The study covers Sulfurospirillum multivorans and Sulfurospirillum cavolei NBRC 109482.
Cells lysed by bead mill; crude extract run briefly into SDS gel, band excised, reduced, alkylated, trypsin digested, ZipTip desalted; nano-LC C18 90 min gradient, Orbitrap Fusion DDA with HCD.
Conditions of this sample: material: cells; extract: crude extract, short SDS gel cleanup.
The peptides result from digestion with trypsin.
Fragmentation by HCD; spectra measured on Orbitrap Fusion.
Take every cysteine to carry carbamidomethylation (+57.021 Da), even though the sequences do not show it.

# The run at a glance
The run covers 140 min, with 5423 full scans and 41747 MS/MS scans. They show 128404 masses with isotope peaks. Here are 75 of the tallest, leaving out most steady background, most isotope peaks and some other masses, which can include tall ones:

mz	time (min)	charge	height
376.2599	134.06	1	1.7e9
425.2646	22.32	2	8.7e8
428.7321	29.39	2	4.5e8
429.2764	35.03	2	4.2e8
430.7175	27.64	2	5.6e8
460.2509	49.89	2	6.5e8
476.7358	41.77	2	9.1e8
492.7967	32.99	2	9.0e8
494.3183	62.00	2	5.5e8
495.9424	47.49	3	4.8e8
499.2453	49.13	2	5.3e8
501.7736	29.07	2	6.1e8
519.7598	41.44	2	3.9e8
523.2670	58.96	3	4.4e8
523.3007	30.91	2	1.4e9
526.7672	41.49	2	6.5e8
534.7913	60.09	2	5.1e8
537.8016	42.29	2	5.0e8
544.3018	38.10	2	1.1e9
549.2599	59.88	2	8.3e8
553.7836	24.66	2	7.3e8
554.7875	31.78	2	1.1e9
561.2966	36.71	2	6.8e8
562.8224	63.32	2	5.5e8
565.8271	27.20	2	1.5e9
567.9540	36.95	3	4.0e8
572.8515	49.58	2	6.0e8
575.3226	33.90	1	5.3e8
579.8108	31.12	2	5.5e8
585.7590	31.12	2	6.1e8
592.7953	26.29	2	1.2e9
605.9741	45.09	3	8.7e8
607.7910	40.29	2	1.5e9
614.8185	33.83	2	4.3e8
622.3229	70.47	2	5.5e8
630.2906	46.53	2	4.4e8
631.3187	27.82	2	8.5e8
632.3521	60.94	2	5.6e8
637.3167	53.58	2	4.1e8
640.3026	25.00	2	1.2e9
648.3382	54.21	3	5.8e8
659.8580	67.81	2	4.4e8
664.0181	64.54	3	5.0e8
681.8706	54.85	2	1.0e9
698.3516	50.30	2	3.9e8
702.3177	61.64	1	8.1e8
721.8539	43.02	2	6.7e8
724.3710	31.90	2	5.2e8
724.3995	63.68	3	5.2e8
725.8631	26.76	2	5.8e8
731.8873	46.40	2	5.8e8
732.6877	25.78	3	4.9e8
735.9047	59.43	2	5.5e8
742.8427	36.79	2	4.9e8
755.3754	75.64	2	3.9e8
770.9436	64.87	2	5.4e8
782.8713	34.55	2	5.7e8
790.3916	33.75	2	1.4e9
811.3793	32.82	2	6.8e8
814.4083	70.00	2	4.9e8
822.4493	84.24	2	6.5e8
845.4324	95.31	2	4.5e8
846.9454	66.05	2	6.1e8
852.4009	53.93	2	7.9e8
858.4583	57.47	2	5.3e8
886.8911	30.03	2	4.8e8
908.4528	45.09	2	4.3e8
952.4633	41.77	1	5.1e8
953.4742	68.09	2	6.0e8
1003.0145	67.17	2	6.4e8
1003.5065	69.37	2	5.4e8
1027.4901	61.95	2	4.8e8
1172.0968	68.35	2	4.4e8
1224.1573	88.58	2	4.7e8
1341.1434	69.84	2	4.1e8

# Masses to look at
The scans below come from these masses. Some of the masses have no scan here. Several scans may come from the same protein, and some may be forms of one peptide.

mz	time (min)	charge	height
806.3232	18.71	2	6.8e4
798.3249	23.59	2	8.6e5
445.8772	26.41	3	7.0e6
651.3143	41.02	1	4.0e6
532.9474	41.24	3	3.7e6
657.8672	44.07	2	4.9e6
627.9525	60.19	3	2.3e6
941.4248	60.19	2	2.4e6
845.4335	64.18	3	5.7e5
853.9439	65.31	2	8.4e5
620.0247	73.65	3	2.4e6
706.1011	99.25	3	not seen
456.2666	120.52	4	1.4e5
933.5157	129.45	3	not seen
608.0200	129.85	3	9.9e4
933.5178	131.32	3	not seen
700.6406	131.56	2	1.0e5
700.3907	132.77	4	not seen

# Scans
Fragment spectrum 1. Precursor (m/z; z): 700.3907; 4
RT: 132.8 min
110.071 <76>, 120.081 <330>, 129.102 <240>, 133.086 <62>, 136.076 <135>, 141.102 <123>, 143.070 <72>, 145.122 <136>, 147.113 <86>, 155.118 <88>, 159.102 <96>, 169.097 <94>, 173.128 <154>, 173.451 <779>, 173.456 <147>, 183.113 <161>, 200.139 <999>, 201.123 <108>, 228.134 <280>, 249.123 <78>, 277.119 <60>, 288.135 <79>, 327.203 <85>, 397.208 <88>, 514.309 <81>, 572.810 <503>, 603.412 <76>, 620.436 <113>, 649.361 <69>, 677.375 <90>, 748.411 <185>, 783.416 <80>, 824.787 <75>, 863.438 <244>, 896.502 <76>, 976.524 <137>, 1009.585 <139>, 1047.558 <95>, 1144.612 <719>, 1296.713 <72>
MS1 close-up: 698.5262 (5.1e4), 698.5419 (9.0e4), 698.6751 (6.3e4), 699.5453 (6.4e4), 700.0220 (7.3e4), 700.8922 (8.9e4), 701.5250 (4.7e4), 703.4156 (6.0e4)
Identified fragments:
110.071  Imm-H
120.081  Imm-F
129.102  y1-H2O
136.076  Imm-Y
141.102  internal PA-CO
147.113  y1
169.097  internal PA
200.139  a2
228.134  b2
327.203  b3
397.208  internal PALD
514.309  y4
572.810  y10++
677.375  y5
748.411  y6
824.787  y22+++
863.438  y7
976.524  y8
1047.558  y9
1144.612  y10
Proposed sequence: NIVGNVLHYILFGTLPALDAYNRPK
Estimated confidence: 90%

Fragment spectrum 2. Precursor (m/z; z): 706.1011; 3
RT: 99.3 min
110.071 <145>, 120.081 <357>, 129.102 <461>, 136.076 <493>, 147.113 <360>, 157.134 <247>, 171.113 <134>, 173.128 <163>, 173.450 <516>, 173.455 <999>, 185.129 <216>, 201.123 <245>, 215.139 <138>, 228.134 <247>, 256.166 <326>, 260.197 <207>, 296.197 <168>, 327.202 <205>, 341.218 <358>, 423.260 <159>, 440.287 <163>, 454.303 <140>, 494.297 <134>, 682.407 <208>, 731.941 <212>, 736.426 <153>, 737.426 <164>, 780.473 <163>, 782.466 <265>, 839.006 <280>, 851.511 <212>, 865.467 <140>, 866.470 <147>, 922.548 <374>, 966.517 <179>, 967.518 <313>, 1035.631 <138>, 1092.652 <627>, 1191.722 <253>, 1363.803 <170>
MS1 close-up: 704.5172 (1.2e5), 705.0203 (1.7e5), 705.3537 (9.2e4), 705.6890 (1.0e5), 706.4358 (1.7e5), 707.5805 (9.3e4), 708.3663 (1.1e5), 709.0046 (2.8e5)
Identified fragments:
110.071  Imm-H
129.102  a2
147.113  y1
157.134  internal AL-CO
171.113  internal VA
173.128  internal TV-CO
185.129  internal AL
201.123  internal TV
215.139  internal LT
228.134  internal GVA
256.166  b3
327.202  b4
341.218  internal GVAL
440.287  b5
682.407  y15++
731.941  y16++
780.473  y8
782.466  y17++
839.006  y18++
851.511  y9
922.548  y10
1035.631  y11
1092.652  y12
1191.722  y13
1363.803  y15
Proposed sequence: VGVALLTVTAVGIAAHAAIAAVK
Estimated confidence: 99%
Probably mixed in: ADLEM(ox)QIESLTEELAYLK/3 at m/z 704.69, with y2 260.197, y3 423.260, y4 494.297, y6 736.426, y7 865.467, y8 966.517

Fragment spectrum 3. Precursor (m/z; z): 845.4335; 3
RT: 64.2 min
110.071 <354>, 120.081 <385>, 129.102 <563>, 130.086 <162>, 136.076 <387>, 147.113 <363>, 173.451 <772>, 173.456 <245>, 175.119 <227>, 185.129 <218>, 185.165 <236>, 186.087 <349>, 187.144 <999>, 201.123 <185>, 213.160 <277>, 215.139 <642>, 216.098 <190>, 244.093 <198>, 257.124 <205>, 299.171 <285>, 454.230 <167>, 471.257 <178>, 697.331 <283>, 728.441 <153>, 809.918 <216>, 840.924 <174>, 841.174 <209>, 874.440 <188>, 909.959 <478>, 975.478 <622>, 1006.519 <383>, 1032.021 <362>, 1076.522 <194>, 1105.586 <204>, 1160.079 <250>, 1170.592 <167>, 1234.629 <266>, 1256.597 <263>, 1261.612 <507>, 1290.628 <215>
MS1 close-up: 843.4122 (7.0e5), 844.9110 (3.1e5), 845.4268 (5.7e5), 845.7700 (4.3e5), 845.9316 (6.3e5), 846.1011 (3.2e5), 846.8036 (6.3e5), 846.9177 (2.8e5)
Identified fragments: none made
Proposed sequence: no reliable match

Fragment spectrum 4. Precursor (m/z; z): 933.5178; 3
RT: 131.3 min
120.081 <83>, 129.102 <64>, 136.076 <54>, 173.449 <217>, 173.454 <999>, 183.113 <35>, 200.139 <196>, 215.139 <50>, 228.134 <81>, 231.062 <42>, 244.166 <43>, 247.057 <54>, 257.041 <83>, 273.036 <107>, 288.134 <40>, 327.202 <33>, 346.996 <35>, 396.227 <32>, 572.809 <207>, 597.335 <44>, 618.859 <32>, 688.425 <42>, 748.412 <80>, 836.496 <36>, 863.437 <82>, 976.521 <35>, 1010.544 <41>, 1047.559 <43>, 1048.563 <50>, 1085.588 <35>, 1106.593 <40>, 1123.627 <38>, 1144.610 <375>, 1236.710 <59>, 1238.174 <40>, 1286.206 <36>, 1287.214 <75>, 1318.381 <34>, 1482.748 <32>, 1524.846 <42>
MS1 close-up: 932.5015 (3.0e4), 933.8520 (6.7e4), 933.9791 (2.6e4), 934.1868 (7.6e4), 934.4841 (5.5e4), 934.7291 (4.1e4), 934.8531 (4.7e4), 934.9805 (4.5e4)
The same neutral mass as scan 1, in a different charge state. The peaks in common include scan 1's b2, b3, y6, y7, y8, y9, y10 and y10++.
Identified fragments:
120.081  Imm-F
129.102  y1-H2O
136.076  Imm-Y
200.139  a2
215.139  internal TL
228.134  b2
244.166  y2
327.202  b3
572.809  y10++
597.335  b6
618.859  b11++
748.412  y6
863.437  y7
976.521  y8
1010.544  b9
1047.559  y9
1048.563  y9 isotope
1106.593  b10-NH3
1123.627  b10
1144.610  y10
1236.710  b11
1286.206  y23++
Proposed sequence: NIVGNVLHYILFGTLPALDAYNRPK
Estimated confidence: 99%

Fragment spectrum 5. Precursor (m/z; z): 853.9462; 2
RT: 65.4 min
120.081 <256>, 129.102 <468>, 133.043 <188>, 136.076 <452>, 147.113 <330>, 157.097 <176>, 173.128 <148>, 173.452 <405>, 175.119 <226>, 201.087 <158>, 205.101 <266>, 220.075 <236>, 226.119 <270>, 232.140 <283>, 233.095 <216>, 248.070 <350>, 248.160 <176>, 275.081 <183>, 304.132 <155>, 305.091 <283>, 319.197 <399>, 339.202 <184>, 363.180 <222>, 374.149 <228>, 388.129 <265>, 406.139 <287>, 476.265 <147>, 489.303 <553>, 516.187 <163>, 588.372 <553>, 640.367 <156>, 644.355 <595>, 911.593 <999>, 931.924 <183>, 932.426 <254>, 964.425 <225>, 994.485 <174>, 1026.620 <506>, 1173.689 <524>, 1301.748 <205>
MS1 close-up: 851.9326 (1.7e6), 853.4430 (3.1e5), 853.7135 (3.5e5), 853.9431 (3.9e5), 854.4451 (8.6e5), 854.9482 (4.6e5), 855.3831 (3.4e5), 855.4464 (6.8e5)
Identified fragments:
120.081  Imm-F
129.102  y1-H2O
133.043  a1
147.113  y1
157.097  internal VG
220.075  a2
248.070  b2
248.160  y2
305.091  b3
319.197  y3
388.129  b4-H2O
406.139  b4
489.303  y5
516.187  b5-H2O
588.372  y6
911.593  y9
1026.620  y10
1173.689  y11
1301.748  y12
Proposed sequence: CSGTQFDPLIVGIATK
Estimated confidence: 99%

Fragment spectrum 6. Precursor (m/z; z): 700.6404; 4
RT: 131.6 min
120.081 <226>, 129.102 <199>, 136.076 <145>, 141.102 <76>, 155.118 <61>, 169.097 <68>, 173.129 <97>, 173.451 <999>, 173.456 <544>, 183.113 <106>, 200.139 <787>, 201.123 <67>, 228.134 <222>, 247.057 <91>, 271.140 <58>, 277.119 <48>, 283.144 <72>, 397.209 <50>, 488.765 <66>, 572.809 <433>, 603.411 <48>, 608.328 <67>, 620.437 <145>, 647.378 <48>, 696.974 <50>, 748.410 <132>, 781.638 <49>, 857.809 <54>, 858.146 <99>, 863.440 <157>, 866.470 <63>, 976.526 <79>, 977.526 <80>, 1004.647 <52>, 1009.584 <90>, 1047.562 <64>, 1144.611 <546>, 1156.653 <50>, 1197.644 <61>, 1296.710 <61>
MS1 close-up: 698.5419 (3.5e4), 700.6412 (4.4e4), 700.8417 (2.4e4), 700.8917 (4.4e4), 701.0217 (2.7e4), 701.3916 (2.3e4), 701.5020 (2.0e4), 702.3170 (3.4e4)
Identified fragments:
120.081  Imm-F
129.102  y1-H2O
136.076  Imm-Y
141.102  internal PA-CO
169.097  internal PA
200.139  a2
228.134  b2
271.140  internal VGN
397.209  internal PALD
488.765  y8++
572.809  y10++
748.410  y6
857.809  y23+++
858.146  y23+++ isotope
863.440  y7
976.526  y8
977.526  y8 isotope
1047.562  y9
1144.611  y10
Proposed sequence: NIVGNVLHYILFGTLPALDAYNRPK picked at isotope +1
Estimated confidence: 90%

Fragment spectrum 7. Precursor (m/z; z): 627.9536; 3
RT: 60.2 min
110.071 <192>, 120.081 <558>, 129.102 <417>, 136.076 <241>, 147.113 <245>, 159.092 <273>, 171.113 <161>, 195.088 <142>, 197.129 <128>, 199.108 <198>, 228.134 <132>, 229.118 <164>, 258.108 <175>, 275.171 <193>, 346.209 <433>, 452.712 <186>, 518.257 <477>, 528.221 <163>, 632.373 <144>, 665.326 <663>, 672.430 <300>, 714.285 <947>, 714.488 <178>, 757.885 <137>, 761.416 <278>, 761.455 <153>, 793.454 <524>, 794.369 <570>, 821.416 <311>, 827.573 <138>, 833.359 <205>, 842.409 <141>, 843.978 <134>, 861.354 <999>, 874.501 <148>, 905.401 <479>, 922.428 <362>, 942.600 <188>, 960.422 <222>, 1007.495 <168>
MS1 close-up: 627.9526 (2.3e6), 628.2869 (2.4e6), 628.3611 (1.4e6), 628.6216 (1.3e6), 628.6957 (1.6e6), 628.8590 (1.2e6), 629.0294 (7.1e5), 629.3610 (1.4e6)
Identified fragments:
110.071  Imm-H
120.081  Imm-F
129.102  y1-H2O
147.113  y1
195.088  b2
228.134  internal VQ
258.108  internal QE
275.171  y3
346.209  y4
452.712  y9-H2O++
518.257  y6
528.221  b5
665.326  y7
714.285  b7
794.369  y8
833.359  a8
861.354  b8
905.401  y9-NH3
922.428  y9
960.422  b9
Proposed sequence: GHFDAGEFVQEFGDAGAK
Estimated confidence: 99%
Probably mixed in: VPTPNVSM(ox)VDLNVLLKK/3 at m/z 628.36, with b2 197.129, y6 714.488, y7 827.573, b8 842.409, y8 942.600

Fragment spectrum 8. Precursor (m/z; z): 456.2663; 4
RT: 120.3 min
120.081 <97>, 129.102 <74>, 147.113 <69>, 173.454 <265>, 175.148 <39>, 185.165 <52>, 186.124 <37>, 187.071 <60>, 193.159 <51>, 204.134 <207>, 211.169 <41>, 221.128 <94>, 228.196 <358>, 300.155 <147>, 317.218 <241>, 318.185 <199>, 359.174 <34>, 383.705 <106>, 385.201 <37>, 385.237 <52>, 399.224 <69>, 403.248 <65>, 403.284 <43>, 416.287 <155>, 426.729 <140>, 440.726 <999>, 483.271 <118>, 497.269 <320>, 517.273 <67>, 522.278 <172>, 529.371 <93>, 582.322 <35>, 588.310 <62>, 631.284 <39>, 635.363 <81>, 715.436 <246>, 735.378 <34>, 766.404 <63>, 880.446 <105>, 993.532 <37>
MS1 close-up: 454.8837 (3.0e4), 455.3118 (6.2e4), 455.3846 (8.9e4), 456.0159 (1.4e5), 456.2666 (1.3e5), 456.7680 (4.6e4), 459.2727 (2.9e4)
Identified fragments:
129.102  y1-H2O
147.113  y1
186.124  y2-H2O
187.071  internal GE
204.134  y2
300.155  internal IGE
317.218  y3
318.185  b5++
359.174  internal LMN
383.705  b6++
399.224  internal GELV
416.287  y4
440.726  b7++
497.269  b8++
522.278  b4
529.371  y5
582.322  b10++
635.363  b5
715.436  y7
766.404  b6
880.446  b7
993.532  b8
Proposed sequence: RLDHLMNLIGELVLGK picked at isotope +1
Estimated confidence: 90%

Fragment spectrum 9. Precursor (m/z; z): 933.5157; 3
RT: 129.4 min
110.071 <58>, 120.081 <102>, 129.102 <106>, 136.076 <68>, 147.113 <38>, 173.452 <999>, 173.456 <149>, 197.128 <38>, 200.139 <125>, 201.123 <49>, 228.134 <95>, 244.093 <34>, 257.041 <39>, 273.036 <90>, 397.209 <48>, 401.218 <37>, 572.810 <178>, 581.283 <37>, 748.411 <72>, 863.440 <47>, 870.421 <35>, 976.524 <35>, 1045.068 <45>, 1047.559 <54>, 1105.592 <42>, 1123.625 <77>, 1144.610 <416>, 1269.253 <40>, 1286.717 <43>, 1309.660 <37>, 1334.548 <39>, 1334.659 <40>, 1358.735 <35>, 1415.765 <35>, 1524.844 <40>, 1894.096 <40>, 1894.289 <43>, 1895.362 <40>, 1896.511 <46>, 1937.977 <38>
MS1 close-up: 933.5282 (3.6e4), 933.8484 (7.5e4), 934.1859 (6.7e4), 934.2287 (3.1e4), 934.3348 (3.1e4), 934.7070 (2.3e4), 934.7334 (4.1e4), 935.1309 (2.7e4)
Same precursor as scan 4, but 2 min earlier. Shared peaks include scan 4's b2, b10, y6, y7, y8, y9, y10 and y10++.
Identified fragments:
110.071  Imm-H
120.081  Imm-F
129.102  y1-H2O
136.076  Imm-Y
147.113  y1
200.139  a2
228.134  b2
397.209  internal PALD
572.810  y10++
748.411  y6
863.440  y7
976.524  y8
1045.068  y18++
1047.559  y9
1123.625  b10
1144.610  y10
1358.735  y12
1415.765  y13
Proposed sequence: NIVGNVLHYILFGTLPALDAYNRPK
Estimated confidence: 90%

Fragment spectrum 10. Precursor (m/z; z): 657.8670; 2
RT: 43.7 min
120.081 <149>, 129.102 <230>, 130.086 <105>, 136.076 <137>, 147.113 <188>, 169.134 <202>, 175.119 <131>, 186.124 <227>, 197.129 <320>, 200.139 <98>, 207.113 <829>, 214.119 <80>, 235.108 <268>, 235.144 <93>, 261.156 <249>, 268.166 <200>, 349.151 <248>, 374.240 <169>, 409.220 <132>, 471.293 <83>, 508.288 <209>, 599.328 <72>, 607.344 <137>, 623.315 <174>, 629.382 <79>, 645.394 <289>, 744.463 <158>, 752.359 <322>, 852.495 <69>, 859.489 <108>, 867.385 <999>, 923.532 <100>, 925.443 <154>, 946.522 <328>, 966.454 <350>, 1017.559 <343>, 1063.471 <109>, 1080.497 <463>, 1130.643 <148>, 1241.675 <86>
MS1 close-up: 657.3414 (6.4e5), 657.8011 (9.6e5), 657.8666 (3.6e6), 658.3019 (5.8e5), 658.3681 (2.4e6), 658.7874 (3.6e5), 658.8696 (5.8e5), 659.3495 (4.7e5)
Identified fragments:
129.102  y1-H2O
130.086  y1-NH3
136.076  Imm-Y
147.113  y1
186.124  y2-H2O
235.144  a2
599.328  y11-NH3++
852.495  y8
923.532  y9
Proposed sequence: VYQAGLLHDIGK picked at isotope +1
Estimated confidence: 80%

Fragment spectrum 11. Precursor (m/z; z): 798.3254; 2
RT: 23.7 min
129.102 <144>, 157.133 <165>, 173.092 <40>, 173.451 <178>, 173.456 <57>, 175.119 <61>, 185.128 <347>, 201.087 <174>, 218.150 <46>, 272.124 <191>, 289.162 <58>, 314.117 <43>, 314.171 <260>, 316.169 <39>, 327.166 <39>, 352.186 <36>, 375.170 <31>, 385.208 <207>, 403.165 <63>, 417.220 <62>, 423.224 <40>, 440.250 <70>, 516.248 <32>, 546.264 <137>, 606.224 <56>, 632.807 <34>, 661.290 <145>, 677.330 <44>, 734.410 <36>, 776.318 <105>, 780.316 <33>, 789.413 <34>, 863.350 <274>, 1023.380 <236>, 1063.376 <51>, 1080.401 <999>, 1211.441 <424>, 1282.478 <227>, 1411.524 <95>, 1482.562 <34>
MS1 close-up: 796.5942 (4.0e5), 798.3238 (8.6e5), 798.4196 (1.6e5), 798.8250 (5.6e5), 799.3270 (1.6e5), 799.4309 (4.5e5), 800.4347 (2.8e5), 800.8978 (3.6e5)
Identified fragments:
157.133  a2
173.092  internal AE-CO
175.119  y1
185.128  b2
201.087  internal AE
272.124  internal AEA
289.162  y2
314.171  b3
385.208  b4
403.165  internal AEAM
417.220  y3
516.248  b5
546.264  y4
606.224  y10++
661.290  y5
776.318  y6
863.350  y7
1023.380  y8
1063.376  y9-NH3
1080.401  y9
1211.441  y10
1282.478  y11
1411.524  y12
1482.562  y13
Proposed sequence: IAEAMGCSDDEQNR
Estimated confidence: 99%

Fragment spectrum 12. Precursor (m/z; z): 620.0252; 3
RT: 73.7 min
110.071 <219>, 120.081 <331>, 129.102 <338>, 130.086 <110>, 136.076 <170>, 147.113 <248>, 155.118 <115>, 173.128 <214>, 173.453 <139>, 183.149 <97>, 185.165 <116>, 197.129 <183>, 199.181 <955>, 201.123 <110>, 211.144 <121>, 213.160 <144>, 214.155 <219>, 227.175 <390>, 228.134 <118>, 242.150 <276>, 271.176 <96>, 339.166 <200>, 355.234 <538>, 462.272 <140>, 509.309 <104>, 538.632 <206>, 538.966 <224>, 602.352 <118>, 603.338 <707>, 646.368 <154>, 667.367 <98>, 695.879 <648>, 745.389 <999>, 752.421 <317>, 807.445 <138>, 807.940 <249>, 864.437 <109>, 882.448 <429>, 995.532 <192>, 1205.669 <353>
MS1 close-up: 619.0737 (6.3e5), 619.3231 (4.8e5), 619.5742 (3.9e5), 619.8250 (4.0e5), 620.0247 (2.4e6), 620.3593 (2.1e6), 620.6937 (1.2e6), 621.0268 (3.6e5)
Identified fragments: none made
Proposed sequence: no reliable match

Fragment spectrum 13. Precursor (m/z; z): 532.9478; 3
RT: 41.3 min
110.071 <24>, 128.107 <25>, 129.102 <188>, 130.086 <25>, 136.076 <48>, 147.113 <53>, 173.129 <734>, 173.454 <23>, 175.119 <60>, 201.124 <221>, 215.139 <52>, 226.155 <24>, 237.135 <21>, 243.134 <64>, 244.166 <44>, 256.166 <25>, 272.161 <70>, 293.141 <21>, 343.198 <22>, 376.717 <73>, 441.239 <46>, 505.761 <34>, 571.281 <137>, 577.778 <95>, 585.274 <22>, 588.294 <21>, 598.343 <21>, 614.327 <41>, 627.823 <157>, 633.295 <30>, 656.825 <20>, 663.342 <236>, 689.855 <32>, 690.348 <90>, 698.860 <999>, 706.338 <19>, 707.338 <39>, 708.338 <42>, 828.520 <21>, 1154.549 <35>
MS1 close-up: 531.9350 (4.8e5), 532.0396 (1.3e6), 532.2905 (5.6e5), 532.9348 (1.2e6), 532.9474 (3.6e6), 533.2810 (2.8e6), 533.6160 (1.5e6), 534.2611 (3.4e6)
Identified fragments:
110.071  Imm-H
173.129  a2
175.119  y1
201.124  b2
244.166  a3
256.166  internal IAA
272.161  b3
343.198  b4
376.717  y6++
441.239  y7++
505.761  y8++
571.281  y9++
598.343  y5-NH3
627.823  y10++
663.342  y11++
689.855  y12-H2O++
690.348  y12-NH3++
698.860  y12++
Proposed sequence: SIAALMEEHGINRR
Estimated confidence: 99%

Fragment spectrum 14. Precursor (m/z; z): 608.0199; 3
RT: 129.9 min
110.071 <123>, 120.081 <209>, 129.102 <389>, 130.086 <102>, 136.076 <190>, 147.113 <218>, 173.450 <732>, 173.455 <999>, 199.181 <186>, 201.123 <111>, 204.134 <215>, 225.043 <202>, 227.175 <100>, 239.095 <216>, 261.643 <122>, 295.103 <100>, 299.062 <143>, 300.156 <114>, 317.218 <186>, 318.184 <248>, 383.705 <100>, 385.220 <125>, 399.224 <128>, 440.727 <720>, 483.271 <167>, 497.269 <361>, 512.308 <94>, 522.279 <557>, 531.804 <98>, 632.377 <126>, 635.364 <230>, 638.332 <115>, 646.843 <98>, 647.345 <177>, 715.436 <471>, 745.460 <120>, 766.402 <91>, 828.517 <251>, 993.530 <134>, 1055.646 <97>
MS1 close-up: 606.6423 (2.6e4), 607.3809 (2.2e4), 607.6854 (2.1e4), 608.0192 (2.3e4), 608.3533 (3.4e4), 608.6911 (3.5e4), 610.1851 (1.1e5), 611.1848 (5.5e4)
Identified fragments:
110.071  Imm-H
129.102  y1-H2O
130.086  y1-NH3
147.113  y1
199.181  internal LI-CO
204.134  y2
227.175  internal LI
261.643  b4++
300.156  internal IGE
317.218  y3
318.184  b5++
383.705  b6++
385.220  b3
399.224  internal GELV
440.727  b7++
497.269  b8++
522.279  b4
635.364  b5
638.332  b11-NH3++
646.843  b11++
647.345  b11++ isotope
715.436  y7
766.402  b6
828.517  y8
993.530  b8
1055.646  y10
Proposed sequence: RLDHLMNLIGELVLGK picked at isotope +1
Estimated confidence: 90%

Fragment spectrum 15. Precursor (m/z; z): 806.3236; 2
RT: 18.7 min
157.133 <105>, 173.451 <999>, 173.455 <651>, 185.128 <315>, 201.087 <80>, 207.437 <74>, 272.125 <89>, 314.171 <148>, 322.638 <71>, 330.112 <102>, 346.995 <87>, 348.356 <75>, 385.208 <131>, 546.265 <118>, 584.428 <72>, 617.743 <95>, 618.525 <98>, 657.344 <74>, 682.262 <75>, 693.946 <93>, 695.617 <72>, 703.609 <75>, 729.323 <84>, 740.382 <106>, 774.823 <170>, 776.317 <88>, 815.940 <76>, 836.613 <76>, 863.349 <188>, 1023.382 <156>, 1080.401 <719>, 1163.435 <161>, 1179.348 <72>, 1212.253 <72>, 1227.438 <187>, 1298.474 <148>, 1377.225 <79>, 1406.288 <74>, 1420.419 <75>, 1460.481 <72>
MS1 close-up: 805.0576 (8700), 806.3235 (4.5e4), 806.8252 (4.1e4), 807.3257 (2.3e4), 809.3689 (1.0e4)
Relative to scan 11, the neutral mass is about 16.00 Da heavier. Shared peaks include that scan's b2, b3, b4, y4, y6, y7, y8 and y9. Moved by the same mass: scan 11's y10 to 1227.438, y11 to 1298.474.
Identified fragments:
157.133  a2
185.128  b2
272.125  internal AEA
314.171  b3
385.208  b4
546.265  y4
776.317  y6
863.349  y7
1023.382  y8
1080.401  y9
1163.435  y10-CH4SO
1227.438  y10
1298.474  y11
Proposed sequence: IAEAM(ox)GCSDDEQNR
Estimated confidence: 99%

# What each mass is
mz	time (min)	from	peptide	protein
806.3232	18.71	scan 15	IAEAM(ox)GCSDDEQNR	HD/GGDEF regulatory protein (A0AA86ANB7)
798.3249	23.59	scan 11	IAEAMGCSDDEQNR	HD/GGDEF regulatory protein (A0AA86ANB7)
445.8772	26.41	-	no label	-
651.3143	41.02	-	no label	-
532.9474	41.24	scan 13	SIAALMEEHGINRR	hydA
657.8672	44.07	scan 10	VYQAGLLHDIGK picked at isotope +1 (uncertain)	HD/GGDEF regulatory protein (A0AA86ANB7), if the peptide is right
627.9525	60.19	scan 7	GHFDAGEFVQEFGDAGAK	hydA
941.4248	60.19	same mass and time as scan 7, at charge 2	GHFDAGEFVQEFGDAGAK	hydA
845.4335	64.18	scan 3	no label	-
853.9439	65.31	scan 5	CSGTQFDPLIVGIATK	HD/GGDEF regulatory protein (A0AA86ANB7)
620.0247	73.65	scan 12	no label	-
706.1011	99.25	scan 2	VGVALLTVTAVGIAAHAAIAAVK	hydA
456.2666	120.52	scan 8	RLDHLMNLIGELVLGK picked at isotope +1	cheA
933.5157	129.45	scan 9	NIVGNVLHYILFGTLPALDAYNRPK	hydA
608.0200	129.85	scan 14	RLDHLMNLIGELVLGK picked at isotope +1	cheA
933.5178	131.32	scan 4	NIVGNVLHYILFGTLPALDAYNRPK	hydA
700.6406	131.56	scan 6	NIVGNVLHYILFGTLPALDAYNRPK picked at isotope +1	hydA
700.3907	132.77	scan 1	NIVGNVLHYILFGTLPALDAYNRPK	hydA

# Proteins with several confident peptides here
- Scans 1, 2, 4, 6, 7, 9 and 13: 4 peptides of Membrane-bound NiFe hydrogenase small chain (hydA, A0AA86ALJ1). These scans cover residues 28-41, 223-247, 262-279 and 356-378 of its 385 residues.
- Scans 5, 11 and 15: 2 peptides of HD/GGDEF regulatory protein (SMUL_1350, A0AA86ANB7). These scans cover residues 40-53 and 170-185 of its 356 residues. Scan 10 may belong here too.